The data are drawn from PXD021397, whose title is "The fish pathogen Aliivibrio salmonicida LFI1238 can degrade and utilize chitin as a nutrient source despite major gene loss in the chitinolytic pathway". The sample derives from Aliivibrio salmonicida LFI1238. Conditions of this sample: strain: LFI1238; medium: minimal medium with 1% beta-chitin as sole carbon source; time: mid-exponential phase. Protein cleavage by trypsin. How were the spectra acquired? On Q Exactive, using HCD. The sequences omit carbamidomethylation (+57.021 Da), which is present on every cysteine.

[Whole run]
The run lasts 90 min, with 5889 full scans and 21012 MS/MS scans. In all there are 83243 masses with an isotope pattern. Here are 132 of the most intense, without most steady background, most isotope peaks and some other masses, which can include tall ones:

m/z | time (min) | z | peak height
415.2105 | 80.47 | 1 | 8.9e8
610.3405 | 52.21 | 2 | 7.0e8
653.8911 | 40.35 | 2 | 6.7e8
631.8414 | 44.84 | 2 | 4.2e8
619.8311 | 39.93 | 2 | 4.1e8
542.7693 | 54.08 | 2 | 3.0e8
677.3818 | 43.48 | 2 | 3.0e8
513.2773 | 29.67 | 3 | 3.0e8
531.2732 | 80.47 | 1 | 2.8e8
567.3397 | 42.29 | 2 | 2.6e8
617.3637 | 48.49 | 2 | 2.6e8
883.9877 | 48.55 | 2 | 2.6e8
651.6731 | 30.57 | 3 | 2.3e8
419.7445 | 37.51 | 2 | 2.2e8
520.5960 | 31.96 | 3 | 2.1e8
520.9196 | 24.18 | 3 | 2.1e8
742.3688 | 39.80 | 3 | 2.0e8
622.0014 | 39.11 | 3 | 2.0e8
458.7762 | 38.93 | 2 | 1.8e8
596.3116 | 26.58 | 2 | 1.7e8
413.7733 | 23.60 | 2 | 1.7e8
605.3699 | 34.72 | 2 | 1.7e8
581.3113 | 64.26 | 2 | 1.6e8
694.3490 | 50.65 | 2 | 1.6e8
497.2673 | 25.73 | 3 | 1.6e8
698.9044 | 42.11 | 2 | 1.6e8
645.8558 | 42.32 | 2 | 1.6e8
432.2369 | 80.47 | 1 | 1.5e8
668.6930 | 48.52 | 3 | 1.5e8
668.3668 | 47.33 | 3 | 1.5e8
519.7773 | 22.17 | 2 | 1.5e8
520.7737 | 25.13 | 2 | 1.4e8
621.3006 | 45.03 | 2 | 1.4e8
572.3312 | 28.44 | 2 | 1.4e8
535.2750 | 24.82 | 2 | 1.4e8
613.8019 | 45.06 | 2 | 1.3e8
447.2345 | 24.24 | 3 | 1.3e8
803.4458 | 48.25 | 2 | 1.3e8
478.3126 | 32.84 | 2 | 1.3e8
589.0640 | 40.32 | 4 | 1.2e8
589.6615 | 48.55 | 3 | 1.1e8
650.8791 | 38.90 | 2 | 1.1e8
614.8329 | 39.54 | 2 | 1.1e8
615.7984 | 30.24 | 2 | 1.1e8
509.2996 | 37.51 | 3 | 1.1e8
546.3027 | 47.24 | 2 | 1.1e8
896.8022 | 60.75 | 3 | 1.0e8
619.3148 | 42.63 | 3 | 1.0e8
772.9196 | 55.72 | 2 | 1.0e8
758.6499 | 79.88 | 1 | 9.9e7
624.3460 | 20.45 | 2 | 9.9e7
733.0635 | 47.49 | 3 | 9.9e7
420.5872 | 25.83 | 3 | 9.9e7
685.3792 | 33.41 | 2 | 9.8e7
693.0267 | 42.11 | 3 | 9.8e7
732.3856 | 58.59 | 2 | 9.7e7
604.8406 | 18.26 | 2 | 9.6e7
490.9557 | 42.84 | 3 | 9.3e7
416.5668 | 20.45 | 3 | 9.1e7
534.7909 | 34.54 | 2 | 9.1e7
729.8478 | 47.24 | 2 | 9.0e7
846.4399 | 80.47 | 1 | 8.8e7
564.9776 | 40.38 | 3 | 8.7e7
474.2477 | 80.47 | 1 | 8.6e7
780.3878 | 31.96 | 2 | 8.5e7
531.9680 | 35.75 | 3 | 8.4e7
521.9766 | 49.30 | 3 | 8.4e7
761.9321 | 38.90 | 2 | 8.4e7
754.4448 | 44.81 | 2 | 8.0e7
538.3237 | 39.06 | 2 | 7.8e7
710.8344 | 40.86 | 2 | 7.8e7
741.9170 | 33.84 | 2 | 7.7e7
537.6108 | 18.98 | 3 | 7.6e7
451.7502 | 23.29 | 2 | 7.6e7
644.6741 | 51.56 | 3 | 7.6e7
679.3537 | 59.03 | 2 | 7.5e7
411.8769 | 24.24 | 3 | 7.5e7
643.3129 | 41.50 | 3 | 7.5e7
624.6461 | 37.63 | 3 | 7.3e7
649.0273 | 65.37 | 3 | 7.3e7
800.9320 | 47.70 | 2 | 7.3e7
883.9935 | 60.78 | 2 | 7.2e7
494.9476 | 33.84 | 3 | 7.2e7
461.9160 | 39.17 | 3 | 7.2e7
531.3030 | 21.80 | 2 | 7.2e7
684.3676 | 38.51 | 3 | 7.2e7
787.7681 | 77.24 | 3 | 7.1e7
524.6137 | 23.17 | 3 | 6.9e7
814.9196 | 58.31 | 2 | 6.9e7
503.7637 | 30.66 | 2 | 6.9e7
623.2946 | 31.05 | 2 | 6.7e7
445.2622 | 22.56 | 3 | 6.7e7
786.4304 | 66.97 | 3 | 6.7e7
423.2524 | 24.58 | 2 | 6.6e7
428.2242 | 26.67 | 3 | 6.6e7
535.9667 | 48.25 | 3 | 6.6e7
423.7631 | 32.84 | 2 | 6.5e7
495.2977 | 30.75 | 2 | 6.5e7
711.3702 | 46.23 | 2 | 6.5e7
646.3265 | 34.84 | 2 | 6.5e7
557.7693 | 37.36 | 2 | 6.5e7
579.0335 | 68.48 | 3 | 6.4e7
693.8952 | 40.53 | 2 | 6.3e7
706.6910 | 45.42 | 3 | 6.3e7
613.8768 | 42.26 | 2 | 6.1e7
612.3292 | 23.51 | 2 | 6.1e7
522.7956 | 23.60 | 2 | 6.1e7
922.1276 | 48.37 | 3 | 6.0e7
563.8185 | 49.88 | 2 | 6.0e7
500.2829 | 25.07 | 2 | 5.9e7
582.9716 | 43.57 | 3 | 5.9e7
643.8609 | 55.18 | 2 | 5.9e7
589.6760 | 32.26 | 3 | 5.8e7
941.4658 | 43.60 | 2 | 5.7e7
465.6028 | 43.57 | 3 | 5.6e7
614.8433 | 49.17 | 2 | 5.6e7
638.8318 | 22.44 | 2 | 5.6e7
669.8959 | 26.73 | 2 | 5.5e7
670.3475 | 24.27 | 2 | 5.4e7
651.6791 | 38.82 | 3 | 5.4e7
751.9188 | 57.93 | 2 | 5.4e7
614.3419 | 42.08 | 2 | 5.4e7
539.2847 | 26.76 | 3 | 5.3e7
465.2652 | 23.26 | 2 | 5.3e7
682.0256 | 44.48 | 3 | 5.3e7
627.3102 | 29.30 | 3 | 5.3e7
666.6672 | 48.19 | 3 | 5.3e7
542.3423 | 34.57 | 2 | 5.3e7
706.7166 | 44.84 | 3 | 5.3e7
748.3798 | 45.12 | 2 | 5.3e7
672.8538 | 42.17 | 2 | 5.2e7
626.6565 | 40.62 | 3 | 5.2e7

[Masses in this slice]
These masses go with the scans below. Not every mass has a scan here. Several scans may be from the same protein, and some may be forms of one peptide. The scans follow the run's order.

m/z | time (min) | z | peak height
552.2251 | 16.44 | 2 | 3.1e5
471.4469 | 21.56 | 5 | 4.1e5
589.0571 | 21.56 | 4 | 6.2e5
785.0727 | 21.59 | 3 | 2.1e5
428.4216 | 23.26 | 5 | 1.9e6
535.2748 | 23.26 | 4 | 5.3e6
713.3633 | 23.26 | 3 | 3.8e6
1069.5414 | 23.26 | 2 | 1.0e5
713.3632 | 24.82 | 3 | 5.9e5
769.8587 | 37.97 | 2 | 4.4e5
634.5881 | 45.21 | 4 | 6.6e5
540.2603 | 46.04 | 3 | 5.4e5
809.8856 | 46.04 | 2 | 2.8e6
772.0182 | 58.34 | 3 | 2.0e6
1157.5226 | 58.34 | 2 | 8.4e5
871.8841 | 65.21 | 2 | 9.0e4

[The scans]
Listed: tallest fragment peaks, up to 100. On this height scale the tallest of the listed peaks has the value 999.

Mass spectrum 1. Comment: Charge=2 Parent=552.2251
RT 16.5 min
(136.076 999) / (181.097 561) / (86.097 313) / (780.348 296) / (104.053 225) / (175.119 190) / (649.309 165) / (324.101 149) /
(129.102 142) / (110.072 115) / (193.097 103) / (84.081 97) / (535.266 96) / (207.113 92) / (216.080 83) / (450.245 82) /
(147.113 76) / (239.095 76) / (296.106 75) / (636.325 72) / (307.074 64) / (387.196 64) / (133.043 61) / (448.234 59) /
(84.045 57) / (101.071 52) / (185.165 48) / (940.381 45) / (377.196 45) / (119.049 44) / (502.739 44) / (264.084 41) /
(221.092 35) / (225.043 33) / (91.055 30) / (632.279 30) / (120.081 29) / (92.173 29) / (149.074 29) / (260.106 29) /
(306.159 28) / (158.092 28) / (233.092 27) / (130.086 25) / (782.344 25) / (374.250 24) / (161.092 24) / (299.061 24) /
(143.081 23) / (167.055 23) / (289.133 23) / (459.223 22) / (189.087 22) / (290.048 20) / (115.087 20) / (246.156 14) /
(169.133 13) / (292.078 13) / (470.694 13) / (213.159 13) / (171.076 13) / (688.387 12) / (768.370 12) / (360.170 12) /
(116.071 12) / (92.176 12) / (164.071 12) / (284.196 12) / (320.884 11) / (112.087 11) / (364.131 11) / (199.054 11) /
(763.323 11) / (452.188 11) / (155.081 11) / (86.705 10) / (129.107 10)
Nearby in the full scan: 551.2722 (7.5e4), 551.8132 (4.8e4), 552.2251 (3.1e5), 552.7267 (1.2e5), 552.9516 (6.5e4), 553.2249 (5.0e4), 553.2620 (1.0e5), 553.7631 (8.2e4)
Peak annotations: 104.05 -> immonium M, 112.09 -> immonium R-NH3, 115.09 -> int(AA-CO), 133.04 -> immonium C(cam), 136.08 -> immonium Y, 143.08 -> int(AA), 158.09 -> y1-NH3, 175.12 -> y1, 264.08 -> int(CM-CO), 289.13 -> y2-NH3, 292.08 -> int(CM), 296.11 -> a2, 306.16 -> y2, 324.10 -> b2, 360.17 -> y3-NH3, 377.20 -> y3, 448.23 -> y4, 470.69 -> y8++, 535.27 -> y5, 632.28 -> y6-NH3, 649.31 -> y6, 763.32 -> y7-NH3, 780.35 -> y7, 940.38 -> y8
Possible identities:
1) YCMNSAAMR	99%
Protein: Multifunctional fusion protein (msrA, B6EQ87)

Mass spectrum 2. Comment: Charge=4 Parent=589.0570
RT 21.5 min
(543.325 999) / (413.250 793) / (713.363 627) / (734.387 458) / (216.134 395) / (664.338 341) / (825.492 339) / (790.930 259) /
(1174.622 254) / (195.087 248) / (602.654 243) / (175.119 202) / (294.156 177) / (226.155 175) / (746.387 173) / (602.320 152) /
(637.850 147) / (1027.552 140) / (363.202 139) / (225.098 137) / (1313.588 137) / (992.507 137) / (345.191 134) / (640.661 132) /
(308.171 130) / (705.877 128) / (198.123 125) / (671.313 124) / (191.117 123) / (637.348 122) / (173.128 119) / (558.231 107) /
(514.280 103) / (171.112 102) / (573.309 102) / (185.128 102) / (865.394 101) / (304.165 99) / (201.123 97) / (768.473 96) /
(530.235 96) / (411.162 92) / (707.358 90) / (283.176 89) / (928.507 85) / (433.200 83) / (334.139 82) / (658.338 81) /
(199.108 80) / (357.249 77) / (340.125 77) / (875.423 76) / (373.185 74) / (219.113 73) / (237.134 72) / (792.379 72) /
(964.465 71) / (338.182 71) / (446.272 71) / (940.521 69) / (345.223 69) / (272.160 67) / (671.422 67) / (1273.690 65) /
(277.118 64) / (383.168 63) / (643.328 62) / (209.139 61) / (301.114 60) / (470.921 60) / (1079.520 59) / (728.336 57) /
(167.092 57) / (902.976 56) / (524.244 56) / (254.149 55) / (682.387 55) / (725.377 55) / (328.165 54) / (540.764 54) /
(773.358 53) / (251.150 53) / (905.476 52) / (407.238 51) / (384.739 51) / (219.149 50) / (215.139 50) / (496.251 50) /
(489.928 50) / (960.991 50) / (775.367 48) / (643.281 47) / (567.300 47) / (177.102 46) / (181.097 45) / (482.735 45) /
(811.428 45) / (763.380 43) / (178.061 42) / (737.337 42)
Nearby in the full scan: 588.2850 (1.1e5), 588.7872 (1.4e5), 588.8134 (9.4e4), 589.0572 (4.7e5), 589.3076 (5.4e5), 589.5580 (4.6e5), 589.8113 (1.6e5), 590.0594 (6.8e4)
Peak annotations: 167.09 -> int(GH-CO), 171.11 -> int(LG), 175.12 -> y1, 191.12 -> int(FA-CO), 195.09 -> int(GH), 198.12 -> b2-H2O, 199.11 -> b2-NH3, 209.14 -> int(HV-CO), 216.13 -> b2, 219.11 -> int(FA), 225.10 -> int(SH), 226.16 -> int(PK), 237.13 -> int(HV), 251.15 -> int(HL), 254.15 -> int(TGL-H2O), 272.16 -> int(TGL), 283.18 -> int(GPK), 294.16 -> int(GHV), 308.17 -> int(HLG), 334.14 -> int(FAD), 338.18 -> int(SHL), 340.13 -> int(DSH), 345.19 -> b3-H2O, 345.22 -> y3, 363.20 -> b3, 384.74 -> y7++, 407.24 -> int(LGHV), 411.16 -> int(ADSH), 413.25 -> y8++, 446.27 -> y4, 470.92 -> y13+++, 489.93 -> y14+++, 514.28 -> y10++, 540.76 -> b10++, 543.33 -> y5, 567.30 -> y21++++, 573.31 -> y16+++, 602.32 -> y17+++, 602.65 -> y17+++ isotope, 637.35 -> y12++, 637.85 -> y12++ isotope, 640.66 -> y18+++, 664.34 -> y19+++, 671.42 -> y6, 705.88 -> y13++, 713.36 -> y20+++, 725.38 -> y14-H2O++, 734.39 -> y14++, 768.47 -> y7, 773.36 -> b7, 790.93 -> y15++, 825.49 -> y8, 902.98 -> y17++, 940.52 -> y9, 1027.55 -> y10, 1174.62 -> y11, 1273.69 -> y12
Possible identities:
1) SKFADSHLGHVFSDGPKPTGLR	99%
Protein: Multifunctional fusion protein (msrA, B6EQ87)

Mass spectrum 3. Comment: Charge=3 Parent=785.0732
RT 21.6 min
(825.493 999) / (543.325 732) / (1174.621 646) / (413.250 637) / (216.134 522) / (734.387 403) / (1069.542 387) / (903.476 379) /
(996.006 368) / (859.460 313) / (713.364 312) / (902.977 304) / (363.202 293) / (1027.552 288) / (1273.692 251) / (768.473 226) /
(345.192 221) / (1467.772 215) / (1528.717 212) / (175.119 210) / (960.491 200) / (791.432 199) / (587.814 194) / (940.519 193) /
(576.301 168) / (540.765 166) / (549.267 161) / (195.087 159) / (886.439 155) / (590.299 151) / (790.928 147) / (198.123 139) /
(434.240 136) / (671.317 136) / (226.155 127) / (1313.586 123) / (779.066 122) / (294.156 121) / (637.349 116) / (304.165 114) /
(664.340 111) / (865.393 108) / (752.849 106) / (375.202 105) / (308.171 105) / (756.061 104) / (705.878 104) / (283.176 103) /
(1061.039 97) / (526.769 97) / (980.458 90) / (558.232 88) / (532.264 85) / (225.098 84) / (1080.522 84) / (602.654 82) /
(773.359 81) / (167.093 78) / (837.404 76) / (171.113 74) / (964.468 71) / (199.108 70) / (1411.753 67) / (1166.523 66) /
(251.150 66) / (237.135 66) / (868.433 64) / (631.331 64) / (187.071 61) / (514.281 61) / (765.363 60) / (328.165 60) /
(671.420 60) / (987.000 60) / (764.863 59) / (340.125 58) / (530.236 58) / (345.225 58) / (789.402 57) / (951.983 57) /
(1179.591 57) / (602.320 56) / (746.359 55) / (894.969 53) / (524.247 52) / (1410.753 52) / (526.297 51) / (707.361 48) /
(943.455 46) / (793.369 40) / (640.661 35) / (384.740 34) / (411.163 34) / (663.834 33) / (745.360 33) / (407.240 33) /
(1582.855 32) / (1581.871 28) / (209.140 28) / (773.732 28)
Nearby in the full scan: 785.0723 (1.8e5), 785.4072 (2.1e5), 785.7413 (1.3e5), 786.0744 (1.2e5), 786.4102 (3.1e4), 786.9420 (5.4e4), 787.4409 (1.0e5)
The same neutral mass as scan 2, at another charge and at about the same time. Recurring here: that scan's y12, y12++, y13++, y14++, y15++, y17++, y19+++ and y20+++.
Peak annotations: 167.09 -> int(GH-CO), 171.11 -> int(LG), 175.12 -> y1, 187.07 -> int(AD), 195.09 -> int(GH), 198.12 -> b2-H2O, 199.11 -> b2-NH3, 209.14 -> int(HV-CO), 216.13 -> b2, 225.10 -> int(SH), 226.16 -> int(PK), 237.14 -> int(HV), 251.15 -> int(HL), 283.18 -> int(GPK), 294.16 -> int(GHV), 308.17 -> int(HLG), 340.13 -> int(DSH), 345.19 -> b3-H2O, 345.23 -> y3, 363.20 -> b3, 384.74 -> y7++, 407.24 -> int(LGHV), 411.16 -> int(ADSH), 413.25 -> y8++, 434.24 -> b4, 514.28 -> y10++, 526.30 -> y5-NH3, 540.77 -> b10++, 543.33 -> y5, 549.27 -> b5, 587.81 -> y11++, 590.30 -> b11++, 637.35 -> y12++, 663.83 -> b12++, 664.34 -> y19+++, 671.42 -> y6, 705.88 -> y13++, 713.36 -> y20+++, 734.39 -> y14++, 745.36 -> a7, 756.06 -> y21+++, 764.86 -> b14++, 765.36 -> b14++ isotope, 768.47 -> y7, 773.36 -> b7, 779.07 -> precursor-H2O+++, 790.93 -> y15++, 791.43 -> y15++ isotope, 793.37 -> b15++, 825.49 -> y8, 859.46 -> y16++, 868.43 -> b8-H2O, 886.44 -> b8, 902.98 -> y17++, 903.48 -> y17++ isotope, 940.52 -> y9, 943.46 -> b9, 951.98 -> y18-NH3++, 960.49 -> y18++, 987.00 -> y19-H2O++, 996.01 -> y19++, 1027.55 -> y10, 1069.54 -> y20++, 1080.52 -> b10, 1174.62 -> y11, 1179.59 -> b11, 1273.69 -> y12, 1410.75 -> y13, 1411.75 -> y13 isotope, 1467.77 -> y14, 1528.72 -> b14
Possible identities:
1) SKFADSHLGHVFSDGPKPTGLR	99%
Protein: Multifunctional fusion protein (msrA, B6EQ87)

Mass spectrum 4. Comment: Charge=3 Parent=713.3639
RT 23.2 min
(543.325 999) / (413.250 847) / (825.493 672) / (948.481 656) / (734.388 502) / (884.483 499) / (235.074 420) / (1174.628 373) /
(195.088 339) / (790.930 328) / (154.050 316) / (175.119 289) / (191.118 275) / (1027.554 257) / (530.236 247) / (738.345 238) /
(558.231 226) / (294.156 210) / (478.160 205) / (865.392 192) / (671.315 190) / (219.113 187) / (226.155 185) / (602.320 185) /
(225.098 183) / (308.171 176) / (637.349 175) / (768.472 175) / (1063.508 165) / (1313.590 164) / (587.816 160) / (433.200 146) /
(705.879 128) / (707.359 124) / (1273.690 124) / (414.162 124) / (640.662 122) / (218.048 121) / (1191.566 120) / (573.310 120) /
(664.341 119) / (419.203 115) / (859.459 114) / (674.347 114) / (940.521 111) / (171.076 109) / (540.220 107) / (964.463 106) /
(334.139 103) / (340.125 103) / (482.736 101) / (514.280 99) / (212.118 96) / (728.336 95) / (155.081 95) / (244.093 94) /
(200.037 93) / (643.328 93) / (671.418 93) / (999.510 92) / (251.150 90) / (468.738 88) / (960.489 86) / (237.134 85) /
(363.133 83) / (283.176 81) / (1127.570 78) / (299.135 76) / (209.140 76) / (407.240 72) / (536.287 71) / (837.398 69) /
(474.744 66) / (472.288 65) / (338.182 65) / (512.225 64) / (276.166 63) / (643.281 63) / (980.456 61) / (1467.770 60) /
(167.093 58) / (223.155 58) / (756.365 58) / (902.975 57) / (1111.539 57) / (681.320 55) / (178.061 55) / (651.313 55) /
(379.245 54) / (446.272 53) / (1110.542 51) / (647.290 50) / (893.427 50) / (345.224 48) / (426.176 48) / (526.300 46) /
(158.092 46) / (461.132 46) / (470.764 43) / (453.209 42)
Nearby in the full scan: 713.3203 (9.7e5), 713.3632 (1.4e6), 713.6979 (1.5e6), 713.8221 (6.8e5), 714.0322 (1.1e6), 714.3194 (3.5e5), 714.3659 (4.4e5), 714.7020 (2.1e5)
Compared with scan 3, the neutral mass is about 215.13 Da lighter. The peaks in common include scan 3's y13++, y14, y14++, y15++, y16++, y17++, y18++ and y19+++. Shifted by that mass: that scan's b4 to 219.11 (b2 here), b5 to 334.14 (b3 here), b7 to 558.23 (b5 here), b8 to 671.32 (b6 here), b9 to 728.34 (b7 here).
Peak annotations: 155.08 -> int(GP), 158.09 -> y1-NH3, 167.09 -> int(GH-CO), 175.12 -> y1, 191.12 -> a2, 195.09 -> int(GH), 209.14 -> int(HV-CO), 219.11 -> b2, 223.16 -> int(HL-CO), 225.10 -> int(SH), 226.16 -> int(PK), 237.13 -> int(HV), 251.15 -> int(HL), 283.18 -> int(GPK), 294.16 -> int(GHV), 308.17 -> int(HLG), 334.14 -> b3, 338.18 -> int(SHL), 340.13 -> int(DSH), 345.22 -> y3, 407.24 -> int(LGHV), 413.25 -> y8++, 433.20 -> b8++, 446.27 -> y4, 453.21 -> int(DSHL), 470.76 -> y9++, 482.74 -> b9++, 514.28 -> y10++, 526.30 -> y5-NH3, 530.24 -> a5, 540.22 -> b5-H2O, 543.33 -> y5, 558.23 -> b5, 587.82 -> y11++, 602.32 -> y17+++, 637.35 -> y12++, 640.66 -> y18+++, 664.34 -> y19+++, 671.32 -> b6, 671.42 -> y6, 705.88 -> y13++, 707.36 -> precursor-H2O+++, 728.34 -> b7, 734.39 -> y14++, 768.47 -> y7, 790.93 -> y15++, 825.49 -> y8, 837.40 -> a8, 859.46 -> y16++, 865.39 -> b8, 902.98 -> y17++, 940.52 -> y9, 960.49 -> y18++, 964.46 -> b9, 1027.55 -> y10, 1111.54 -> b10, 1174.63 -> y11, 1273.69 -> y12, 1313.59 -> b12, 1467.77 -> y14
Possible identities:
1) FADSHLGHVFSDGPKPTGLR	99%
Protein: Multifunctional fusion protein (msrA, B6EQ87)
Probable second peptide in the scan: SM[Oxidation]QDPISDM[Oxidation]LTR (2+), giving 235.07 -> b2, 276.17 -> y2, 363.13 -> b3, 478.16 -> b4, 536.29 -> y4, 651.31 -> y5, 738.35 -> y6, 948.48 -> y8, 1063.51 -> y9, 1191.57 -> y10

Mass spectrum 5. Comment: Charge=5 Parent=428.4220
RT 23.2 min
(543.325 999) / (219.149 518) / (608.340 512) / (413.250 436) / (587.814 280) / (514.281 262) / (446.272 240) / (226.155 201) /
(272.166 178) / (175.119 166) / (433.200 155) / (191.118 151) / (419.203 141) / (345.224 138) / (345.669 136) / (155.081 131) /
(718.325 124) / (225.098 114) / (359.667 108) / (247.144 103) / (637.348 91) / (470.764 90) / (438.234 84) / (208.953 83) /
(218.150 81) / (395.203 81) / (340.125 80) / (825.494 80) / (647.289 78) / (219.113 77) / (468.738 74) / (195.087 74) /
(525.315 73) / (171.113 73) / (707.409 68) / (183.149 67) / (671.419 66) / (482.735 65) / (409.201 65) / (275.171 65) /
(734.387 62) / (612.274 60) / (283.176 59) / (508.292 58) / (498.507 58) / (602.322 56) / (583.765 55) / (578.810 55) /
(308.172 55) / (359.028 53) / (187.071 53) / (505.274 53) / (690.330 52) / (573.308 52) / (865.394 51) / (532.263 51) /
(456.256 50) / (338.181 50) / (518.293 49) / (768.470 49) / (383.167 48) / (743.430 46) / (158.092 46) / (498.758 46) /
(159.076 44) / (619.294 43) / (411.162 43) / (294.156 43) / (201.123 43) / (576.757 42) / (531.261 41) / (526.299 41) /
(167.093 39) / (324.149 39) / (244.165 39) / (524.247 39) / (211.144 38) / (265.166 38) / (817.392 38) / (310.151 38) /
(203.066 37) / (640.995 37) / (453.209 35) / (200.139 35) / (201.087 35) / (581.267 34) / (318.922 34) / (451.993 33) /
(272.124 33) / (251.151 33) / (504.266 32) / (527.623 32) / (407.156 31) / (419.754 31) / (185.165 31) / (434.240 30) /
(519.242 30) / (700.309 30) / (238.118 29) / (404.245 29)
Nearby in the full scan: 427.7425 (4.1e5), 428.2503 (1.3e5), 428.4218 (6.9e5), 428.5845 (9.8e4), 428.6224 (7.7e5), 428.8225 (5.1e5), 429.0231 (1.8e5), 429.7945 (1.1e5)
Same neutral mass as scan 4, at another charge and at about the same time. Shared peaks include scan 4's y8, y8++, y9++, y10++, y11++, y12++, y14++ and y17+++.
Peak annotations: 155.08 -> int(GP), 158.09 -> y1-NH3, 159.08 -> int(TG), 167.09 -> int(GH-CO), 171.11 -> int(LG), 175.12 -> y1, 187.07 -> int(AD), 191.12 -> a2, 195.09 -> int(GH), 203.07 -> int(DS), 219.11 -> b2, 225.10 -> int(SH), 226.16 -> int(PK), 251.15 -> int(HL), 272.17 -> y5++, 283.18 -> int(GPK), 294.16 -> int(GHV), 308.17 -> int(HLG), 338.18 -> int(SHL), 340.13 -> int(DSH), 345.22 -> y3, 395.20 -> int(SHLG), 404.25 -> y8-H2O++, 407.16 -> int(FSDG), 411.16 -> int(ADSH), 413.25 -> y8++, 433.20 -> b8++, 446.27 -> y4, 453.21 -> int(DSHL), 470.76 -> y9++, 482.74 -> b9++, 505.27 -> y10-H2O++, 514.28 -> y10++, 525.32 -> y5-H2O, 526.30 -> y5-NH3, 527.62 -> y15+++, 543.33 -> y5, 573.31 -> y16+++, 578.81 -> y11-H2O++, 587.81 -> y11++, 602.32 -> y17+++, 637.35 -> y12++, 671.42 -> y6, 734.39 -> y14++, 768.47 -> y7, 825.49 -> y8, 865.39 -> b8
Possible identities:
1) FADSHLGHVFSDGPKPTGLR	99%
Protein: Multifunctional fusion protein (msrA, B6EQ87)
Probable second peptide in the scan: FVGIYGAK (2+), giving 218.15 -> y2, 247.14 -> b2, 275.17 -> y3, 438.23 -> y4, 608.34 -> y6, 707.41 -> y7

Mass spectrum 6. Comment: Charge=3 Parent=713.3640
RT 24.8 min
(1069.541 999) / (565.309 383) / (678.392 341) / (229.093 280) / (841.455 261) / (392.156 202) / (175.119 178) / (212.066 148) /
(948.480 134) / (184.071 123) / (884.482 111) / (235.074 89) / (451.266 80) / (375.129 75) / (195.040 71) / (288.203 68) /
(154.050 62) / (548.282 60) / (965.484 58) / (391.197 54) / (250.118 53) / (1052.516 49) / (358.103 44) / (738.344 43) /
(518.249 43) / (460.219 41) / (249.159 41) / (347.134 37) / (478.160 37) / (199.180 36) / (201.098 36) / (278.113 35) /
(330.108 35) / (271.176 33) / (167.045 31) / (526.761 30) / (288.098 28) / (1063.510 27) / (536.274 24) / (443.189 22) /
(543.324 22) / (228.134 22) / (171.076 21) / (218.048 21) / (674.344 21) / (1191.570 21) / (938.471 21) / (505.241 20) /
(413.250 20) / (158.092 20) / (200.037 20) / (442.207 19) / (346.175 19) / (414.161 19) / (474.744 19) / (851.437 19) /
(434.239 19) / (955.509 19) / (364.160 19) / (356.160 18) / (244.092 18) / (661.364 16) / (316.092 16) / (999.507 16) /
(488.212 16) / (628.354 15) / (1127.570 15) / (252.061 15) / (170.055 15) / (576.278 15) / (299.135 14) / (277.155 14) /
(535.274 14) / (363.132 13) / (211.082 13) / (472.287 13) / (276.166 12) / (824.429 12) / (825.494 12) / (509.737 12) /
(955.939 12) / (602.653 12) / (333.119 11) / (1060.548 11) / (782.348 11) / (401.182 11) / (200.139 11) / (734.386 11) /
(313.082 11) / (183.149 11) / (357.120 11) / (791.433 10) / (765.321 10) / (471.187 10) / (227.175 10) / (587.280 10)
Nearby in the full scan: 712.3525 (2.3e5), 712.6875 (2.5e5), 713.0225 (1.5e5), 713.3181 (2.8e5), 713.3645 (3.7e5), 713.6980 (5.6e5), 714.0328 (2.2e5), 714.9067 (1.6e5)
Same precursor as scan 4, but 2 min later. The peaks in common include scan 4's y1, y5, y8, y8++ and y14++.
Peak annotations: 158.09 -> y1-NH3, 175.12 -> y1, 271.18 -> y2-NH3, 288.20 -> y2, 413.25 -> y8++, 543.32 -> y5, 734.39 -> y14++, 825.49 -> y8, 1069.54 -> precursor++
Possible identities:
1) FADSHLGHVFSDGPKPTGLR	90%
Protein: Multifunctional fusion protein (msrA, B6EQ87)
Probable second peptide in the scan: SM[Oxidation]QDPISDM[Oxidation]LTR (2+), giving 235.07 -> b2, 276.17 -> y2, 363.13 -> b3, 478.16 -> b4, 738.34 -> y6, 948.48 -> y8, 1063.51 -> y9, 1191.57 -> y10

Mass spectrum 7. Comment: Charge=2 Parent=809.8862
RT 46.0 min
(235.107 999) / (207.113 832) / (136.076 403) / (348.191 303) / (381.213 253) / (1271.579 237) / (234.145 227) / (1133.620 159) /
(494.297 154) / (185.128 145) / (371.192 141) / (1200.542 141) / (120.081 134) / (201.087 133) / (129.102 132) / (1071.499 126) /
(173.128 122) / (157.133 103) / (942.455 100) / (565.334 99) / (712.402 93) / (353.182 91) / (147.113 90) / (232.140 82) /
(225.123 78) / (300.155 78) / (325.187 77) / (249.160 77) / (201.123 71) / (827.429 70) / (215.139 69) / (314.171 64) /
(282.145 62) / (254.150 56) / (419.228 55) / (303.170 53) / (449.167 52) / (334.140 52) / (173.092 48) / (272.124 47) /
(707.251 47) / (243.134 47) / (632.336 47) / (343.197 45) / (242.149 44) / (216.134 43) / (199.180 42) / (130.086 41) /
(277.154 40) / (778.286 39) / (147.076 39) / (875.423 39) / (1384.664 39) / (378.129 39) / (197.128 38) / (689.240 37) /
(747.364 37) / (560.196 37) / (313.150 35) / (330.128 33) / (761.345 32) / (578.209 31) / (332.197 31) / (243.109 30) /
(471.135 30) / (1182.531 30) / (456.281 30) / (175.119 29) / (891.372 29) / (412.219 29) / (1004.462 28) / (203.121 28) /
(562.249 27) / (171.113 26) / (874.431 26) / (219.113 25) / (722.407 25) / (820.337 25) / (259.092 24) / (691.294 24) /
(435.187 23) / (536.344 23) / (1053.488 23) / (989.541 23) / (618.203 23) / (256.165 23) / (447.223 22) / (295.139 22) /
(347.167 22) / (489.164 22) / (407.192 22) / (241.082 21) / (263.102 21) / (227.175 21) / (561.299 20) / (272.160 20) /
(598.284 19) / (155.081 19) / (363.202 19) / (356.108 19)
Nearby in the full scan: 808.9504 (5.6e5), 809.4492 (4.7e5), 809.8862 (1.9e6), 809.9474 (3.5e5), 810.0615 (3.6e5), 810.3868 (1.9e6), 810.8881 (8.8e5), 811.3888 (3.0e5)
Peak annotations: 120.08 -> immonium F, 129.10 -> y1-H2O, 130.09 -> y1-NH3, 136.08 -> immonium Y, 147.11 -> y1, 157.13 -> int(IA-CO), 173.09 -> int(AE-CO), 185.13 -> int(IA), 201.09 -> int(AE), 207.11 -> a2, 216.13 -> y2-H2O, 219.11 -> int(FA), 234.15 -> y2, 235.11 -> b2, 241.08 -> int(EE-H2O), 249.16 -> int(YI-CO), 259.09 -> int(EE), 263.10 -> int(DF), 277.15 -> int(YI), 314.17 -> int(IAE), 330.13 -> int(AEE), 332.20 -> int(FAL), 334.14 -> int(DFA), 348.19 -> b3, 363.20 -> y3-H2O, 378.13 -> int(DDF), 381.21 -> y3, 419.23 -> b4, 447.22 -> int(DFAL), 449.17 -> int(DDFA), 494.30 -> y4, 565.33 -> y5, 712.40 -> y6, 827.43 -> y7, 942.46 -> y8, 1053.49 -> y9-H2O, 1071.50 -> y9, 1182.53 -> y10-H2O, 1200.54 -> y10, 1271.58 -> y11, 1384.66 -> y12
Possible identities:
1) AYIAEEDDFALFSK	99%
Protein: Multifunctional fusion protein (msrA, B6EQ87)

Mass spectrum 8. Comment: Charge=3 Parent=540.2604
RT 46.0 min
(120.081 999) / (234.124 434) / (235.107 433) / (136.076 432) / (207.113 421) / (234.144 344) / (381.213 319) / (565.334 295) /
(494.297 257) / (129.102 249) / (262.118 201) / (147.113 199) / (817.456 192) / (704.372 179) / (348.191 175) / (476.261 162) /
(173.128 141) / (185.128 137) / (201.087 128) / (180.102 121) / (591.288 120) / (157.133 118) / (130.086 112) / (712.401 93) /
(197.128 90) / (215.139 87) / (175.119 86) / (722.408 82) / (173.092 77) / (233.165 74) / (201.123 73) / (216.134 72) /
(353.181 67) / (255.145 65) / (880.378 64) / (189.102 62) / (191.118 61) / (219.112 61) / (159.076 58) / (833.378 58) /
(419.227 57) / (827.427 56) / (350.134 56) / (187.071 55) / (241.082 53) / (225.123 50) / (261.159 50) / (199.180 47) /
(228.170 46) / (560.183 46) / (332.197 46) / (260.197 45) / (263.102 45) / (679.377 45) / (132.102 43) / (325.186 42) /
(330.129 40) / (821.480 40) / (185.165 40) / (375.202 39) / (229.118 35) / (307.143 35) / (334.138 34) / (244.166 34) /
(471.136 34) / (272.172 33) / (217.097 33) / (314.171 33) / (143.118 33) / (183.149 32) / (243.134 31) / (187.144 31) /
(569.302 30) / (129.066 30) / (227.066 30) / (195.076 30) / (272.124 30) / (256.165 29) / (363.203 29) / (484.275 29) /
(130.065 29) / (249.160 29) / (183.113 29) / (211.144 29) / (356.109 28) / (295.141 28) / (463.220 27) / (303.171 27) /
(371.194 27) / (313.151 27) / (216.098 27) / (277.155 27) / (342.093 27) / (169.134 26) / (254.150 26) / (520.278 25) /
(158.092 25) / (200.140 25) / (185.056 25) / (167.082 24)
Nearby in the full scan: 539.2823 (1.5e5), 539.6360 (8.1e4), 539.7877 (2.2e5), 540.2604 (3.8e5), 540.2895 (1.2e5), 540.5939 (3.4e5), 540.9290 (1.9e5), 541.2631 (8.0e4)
Same neutral mass as scan 7, at another charge and at about the same time. The peaks in common include scan 7's b4, y1, y2, y3, y4, y5, y6 and y7.
Peak annotations: 120.08 -> immonium F, 129.10 -> y1-H2O, 130.09 -> y1-NH3, 136.08 -> immonium Y, 147.11 -> y1, 157.13 -> int(IA-CO), 173.09 -> int(AE-CO), 185.13 -> int(IA), 191.12 -> int(FA-CO), 201.09 -> int(AE), 207.11 -> a2, 216.13 -> y2-H2O, 217.10 -> b2-H2O, 219.11 -> int(FA), 233.17 -> int(LF-CO), 234.14 -> y2, 235.11 -> b2, 249.16 -> int(YI-CO), 261.16 -> int(LF), 263.10 -> int(DF), 277.16 -> int(YI), 314.17 -> int(IAE), 330.13 -> int(AEE), 332.20 -> int(FAL), 334.14 -> int(DFA), 348.19 -> b3, 363.20 -> y3-H2O, 381.21 -> y3, 419.23 -> b4, 463.22 -> y8-NH3++, 494.30 -> y4, 565.33 -> y5, 712.40 -> y6, 827.43 -> y7
Possible identities:
1) AYIAEEDDFALFSK	99%
Protein: Multifunctional fusion protein (msrA, B6EQ87)

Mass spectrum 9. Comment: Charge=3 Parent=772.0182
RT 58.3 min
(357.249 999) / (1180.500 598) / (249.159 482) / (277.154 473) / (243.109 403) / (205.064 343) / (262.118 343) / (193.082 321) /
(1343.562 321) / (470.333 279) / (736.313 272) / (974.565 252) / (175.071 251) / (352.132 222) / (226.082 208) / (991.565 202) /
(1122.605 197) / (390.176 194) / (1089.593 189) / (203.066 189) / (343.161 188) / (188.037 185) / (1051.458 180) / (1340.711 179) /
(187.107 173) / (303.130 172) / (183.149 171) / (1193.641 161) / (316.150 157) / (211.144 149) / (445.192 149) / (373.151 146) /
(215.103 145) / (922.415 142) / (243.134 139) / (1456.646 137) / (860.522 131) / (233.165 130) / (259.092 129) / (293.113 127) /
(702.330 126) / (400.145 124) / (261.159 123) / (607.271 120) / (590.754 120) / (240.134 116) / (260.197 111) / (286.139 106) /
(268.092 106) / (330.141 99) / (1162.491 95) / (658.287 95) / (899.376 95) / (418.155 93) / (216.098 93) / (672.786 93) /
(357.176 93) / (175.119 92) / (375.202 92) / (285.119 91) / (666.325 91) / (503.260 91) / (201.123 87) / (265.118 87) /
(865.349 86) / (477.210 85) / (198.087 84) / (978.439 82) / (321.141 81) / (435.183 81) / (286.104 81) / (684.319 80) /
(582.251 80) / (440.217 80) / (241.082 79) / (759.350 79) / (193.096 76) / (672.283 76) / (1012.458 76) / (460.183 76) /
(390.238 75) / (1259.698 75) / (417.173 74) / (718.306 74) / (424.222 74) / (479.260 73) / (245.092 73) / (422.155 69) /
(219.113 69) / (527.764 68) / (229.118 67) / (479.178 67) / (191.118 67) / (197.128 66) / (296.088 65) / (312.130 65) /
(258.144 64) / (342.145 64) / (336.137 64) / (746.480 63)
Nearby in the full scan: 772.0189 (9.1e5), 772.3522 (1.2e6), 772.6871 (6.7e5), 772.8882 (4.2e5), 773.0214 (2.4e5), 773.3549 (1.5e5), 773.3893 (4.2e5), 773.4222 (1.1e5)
Peak annotations: 175.07 -> a2, 193.08 -> y2, 203.07 -> b2, 303.13 -> y3-H2O, 312.13 -> int(NQS-H2O), 316.15 -> b3, 321.14 -> y3, 330.14 -> int(NQS), 375.20 -> int(LFN), 390.18 -> int(FNQ), 390.24 -> int(LYL), 417.17 -> y4-H2O, 418.16 -> y4-NH3, 422.16 -> int(YEE), 424.22 -> int(YLF), 435.18 -> y4, 440.22 -> int(YLY), 445.19 -> b4, 477.21 -> int(FNQS), 479.18 -> int(EGYE), 503.26 -> int(LFNQ), 582.25 -> y5, 590.75 -> b10++, 672.28 -> b11++, 672.79 -> b11++ isotope, 684.32 -> b6-H2O, 702.33 -> b6, 759.35 -> b7, 922.42 -> b8, 1051.46 -> b9, 1162.49 -> b10-H2O, 1180.50 -> b10, 1343.56 -> b11, 1456.65 -> b12
Possible identities:
1) SDLEKEGYEEYLYLFNQSS	99%
Protein: Multifunctional fusion protein (msrA, B6EQ87)
Probable second peptide in the scan: GM[Oxidation]FAMMNYLLPLK (2+), giving 205.06 -> b2, 260.20 -> y2, 352.13 -> b3, 357.25 -> y3, 470.33 -> y4, 746.48 -> y6, 860.52 -> y7, 991.57 -> y8, 1122.61 -> y9, 1193.64 -> y10, 1340.71 -> y11

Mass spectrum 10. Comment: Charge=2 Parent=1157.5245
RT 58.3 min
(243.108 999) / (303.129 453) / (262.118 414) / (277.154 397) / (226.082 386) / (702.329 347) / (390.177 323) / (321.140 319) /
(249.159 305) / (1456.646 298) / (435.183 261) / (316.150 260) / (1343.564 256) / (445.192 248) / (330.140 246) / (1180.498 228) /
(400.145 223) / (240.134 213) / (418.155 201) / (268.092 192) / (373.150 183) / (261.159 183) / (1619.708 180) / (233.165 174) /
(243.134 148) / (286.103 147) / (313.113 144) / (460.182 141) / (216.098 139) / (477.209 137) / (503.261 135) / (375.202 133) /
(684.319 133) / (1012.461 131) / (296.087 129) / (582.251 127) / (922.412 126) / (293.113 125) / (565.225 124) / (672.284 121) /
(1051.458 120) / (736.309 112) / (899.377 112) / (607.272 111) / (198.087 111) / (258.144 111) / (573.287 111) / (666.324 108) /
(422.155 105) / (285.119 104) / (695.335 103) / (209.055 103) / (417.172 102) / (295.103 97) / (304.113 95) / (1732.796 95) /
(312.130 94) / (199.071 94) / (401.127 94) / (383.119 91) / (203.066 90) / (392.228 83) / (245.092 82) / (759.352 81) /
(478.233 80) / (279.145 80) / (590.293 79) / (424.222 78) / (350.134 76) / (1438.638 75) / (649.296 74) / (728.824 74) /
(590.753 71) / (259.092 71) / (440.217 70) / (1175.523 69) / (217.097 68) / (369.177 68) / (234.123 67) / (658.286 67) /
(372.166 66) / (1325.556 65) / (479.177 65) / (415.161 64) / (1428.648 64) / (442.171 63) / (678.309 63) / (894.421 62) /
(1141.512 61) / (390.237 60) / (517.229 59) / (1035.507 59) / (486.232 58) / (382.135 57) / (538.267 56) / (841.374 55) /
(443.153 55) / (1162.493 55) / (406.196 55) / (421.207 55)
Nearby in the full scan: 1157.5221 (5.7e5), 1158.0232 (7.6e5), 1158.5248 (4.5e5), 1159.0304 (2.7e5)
Same neutral mass as scan 9, at another charge and at about the same time. The peaks in common include that scan's b10, b10++, b11, b11++, b12, y3, y4 and y5.
Peak annotations: 203.07 -> b2, 303.13 -> y3-H2O, 304.11 -> y3-NH3, 312.13 -> int(NQS-H2O), 316.15 -> b3, 321.14 -> y3, 330.14 -> int(NQS), 350.13 -> int(EGY), 375.20 -> int(LFN), 390.18 -> int(FNQ), 390.24 -> int(LYL), 406.20 -> int(EYL), 417.17 -> y4-H2O, 418.16 -> y4-NH3, 422.16 -> int(YEE), 424.22 -> int(YLF), 435.18 -> y4, 440.22 -> int(YLY), 445.19 -> b4, 477.21 -> int(FNQS), 478.23 -> int(KEGY), 479.18 -> int(EGYE), 503.26 -> int(LFNQ), 517.23 -> b9-H2O++, 538.27 -> int(YLFN), 565.23 -> y5-NH3, 573.29 -> b5, 582.25 -> y5, 590.75 -> b10++, 672.28 -> b11++, 678.31 -> y6-NH3, 684.32 -> b6-H2O, 695.34 -> y6, 702.33 -> b6, 728.82 -> b12++, 759.35 -> b7, 841.37 -> y7-NH3, 894.42 -> a8, 922.41 -> b8, 1051.46 -> b9, 1162.49 -> b10-H2O, 1180.50 -> b10, 1325.56 -> b11-H2O, 1343.56 -> b11, 1428.65 -> a12, 1438.64 -> b12-H2O, 1456.65 -> b12, 1619.71 -> b13, 1732.80 -> b14
Possible identities:
1) SDLEKEGYEEYLYLFNQSS	99%
Protein: Multifunctional fusion protein (msrA, B6EQ87)

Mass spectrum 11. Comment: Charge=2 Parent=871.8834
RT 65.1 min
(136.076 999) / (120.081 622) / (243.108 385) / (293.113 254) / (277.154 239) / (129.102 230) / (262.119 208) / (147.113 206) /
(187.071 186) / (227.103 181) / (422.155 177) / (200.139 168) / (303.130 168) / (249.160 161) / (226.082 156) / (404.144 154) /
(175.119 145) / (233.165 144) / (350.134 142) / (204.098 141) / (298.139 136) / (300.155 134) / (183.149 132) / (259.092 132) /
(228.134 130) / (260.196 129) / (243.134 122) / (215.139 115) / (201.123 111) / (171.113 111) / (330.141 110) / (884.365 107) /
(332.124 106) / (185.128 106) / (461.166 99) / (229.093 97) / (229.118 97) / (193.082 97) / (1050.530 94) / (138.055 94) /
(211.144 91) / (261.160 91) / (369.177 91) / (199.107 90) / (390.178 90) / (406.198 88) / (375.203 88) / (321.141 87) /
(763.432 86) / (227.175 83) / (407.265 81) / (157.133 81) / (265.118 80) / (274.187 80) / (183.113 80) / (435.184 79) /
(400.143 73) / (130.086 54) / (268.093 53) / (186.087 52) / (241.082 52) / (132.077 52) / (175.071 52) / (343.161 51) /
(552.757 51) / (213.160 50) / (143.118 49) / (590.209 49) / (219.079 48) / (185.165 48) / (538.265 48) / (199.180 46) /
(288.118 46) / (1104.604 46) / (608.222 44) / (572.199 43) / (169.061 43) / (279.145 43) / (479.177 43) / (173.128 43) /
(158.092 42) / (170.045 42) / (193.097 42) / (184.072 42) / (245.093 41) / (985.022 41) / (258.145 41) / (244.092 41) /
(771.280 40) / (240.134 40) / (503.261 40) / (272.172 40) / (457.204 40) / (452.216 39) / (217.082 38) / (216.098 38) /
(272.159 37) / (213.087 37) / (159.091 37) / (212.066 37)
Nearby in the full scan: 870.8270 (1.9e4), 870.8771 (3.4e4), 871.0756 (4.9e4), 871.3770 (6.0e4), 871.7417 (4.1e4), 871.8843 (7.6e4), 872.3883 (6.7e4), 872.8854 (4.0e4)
Peak annotations: 120.08 -> immonium F, 136.08 -> immonium Y, 169.06 -> b2-H2O, 175.07 -> y2-H2O, 187.07 -> b2, 193.08 -> y2, 303.13 -> y3-H2O, 321.14 -> y3, 330.14 -> int(NQS), 332.12 -> b3-H2O, 350.13 -> b3, 375.20 -> int(LFN), 390.18 -> int(FNQ), 404.14 -> int(YEE-H2O), 406.20 -> int(EYL), 422.16 -> int(YEE), 435.18 -> y4, 461.17 -> b4-H2O, 479.18 -> b4, 503.26 -> int(LFNQ), 538.27 -> int(YLFN), 590.21 -> b5-H2O, 608.22 -> b5, 771.28 -> b6, 884.37 -> b7
Possible identities:
1) EGYEEYLYLFNQSS isolated at M+1	99%
Protein: Multifunctional fusion protein (msrA, B6EQ87)

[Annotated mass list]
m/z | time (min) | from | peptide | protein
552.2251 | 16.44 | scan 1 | YCMNSAAMR | msrA
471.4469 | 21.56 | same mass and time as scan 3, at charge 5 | SKFADSHLGHVFSDGPKPTGLR | msrA
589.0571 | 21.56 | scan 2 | SKFADSHLGHVFSDGPKPTGLR | msrA
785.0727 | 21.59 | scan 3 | SKFADSHLGHVFSDGPKPTGLR | msrA
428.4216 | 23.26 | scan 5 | FADSHLGHVFSDGPKPTGLR | msrA
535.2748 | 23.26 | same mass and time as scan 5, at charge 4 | FADSHLGHVFSDGPKPTGLR | msrA
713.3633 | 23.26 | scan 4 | FADSHLGHVFSDGPKPTGLR | msrA
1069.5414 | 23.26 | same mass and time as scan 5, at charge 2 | FADSHLGHVFSDGPKPTGLR | msrA
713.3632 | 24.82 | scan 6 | FADSHLGHVFSDGPKPTGLR | msrA
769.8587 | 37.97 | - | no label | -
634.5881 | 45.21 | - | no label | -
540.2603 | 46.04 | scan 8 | AYIAEEDDFALFSK | msrA
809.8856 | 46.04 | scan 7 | AYIAEEDDFALFSK | msrA
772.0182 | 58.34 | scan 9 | SDLEKEGYEEYLYLFNQSS | msrA
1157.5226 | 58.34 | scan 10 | SDLEKEGYEEYLYLFNQSS | msrA
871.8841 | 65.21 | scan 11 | EGYEEYLYLFNQSS isolated at M+1 | msrA

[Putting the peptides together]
- Scans 1, 2, 3, 4, 5, 6, 7, 8, 9, 10 and 11: 6 peptides of Multifunctional fusion protein (msrA, B6EQ87). These scans cover residues 309-322, 328-358 and 363-381 of its 381 residues.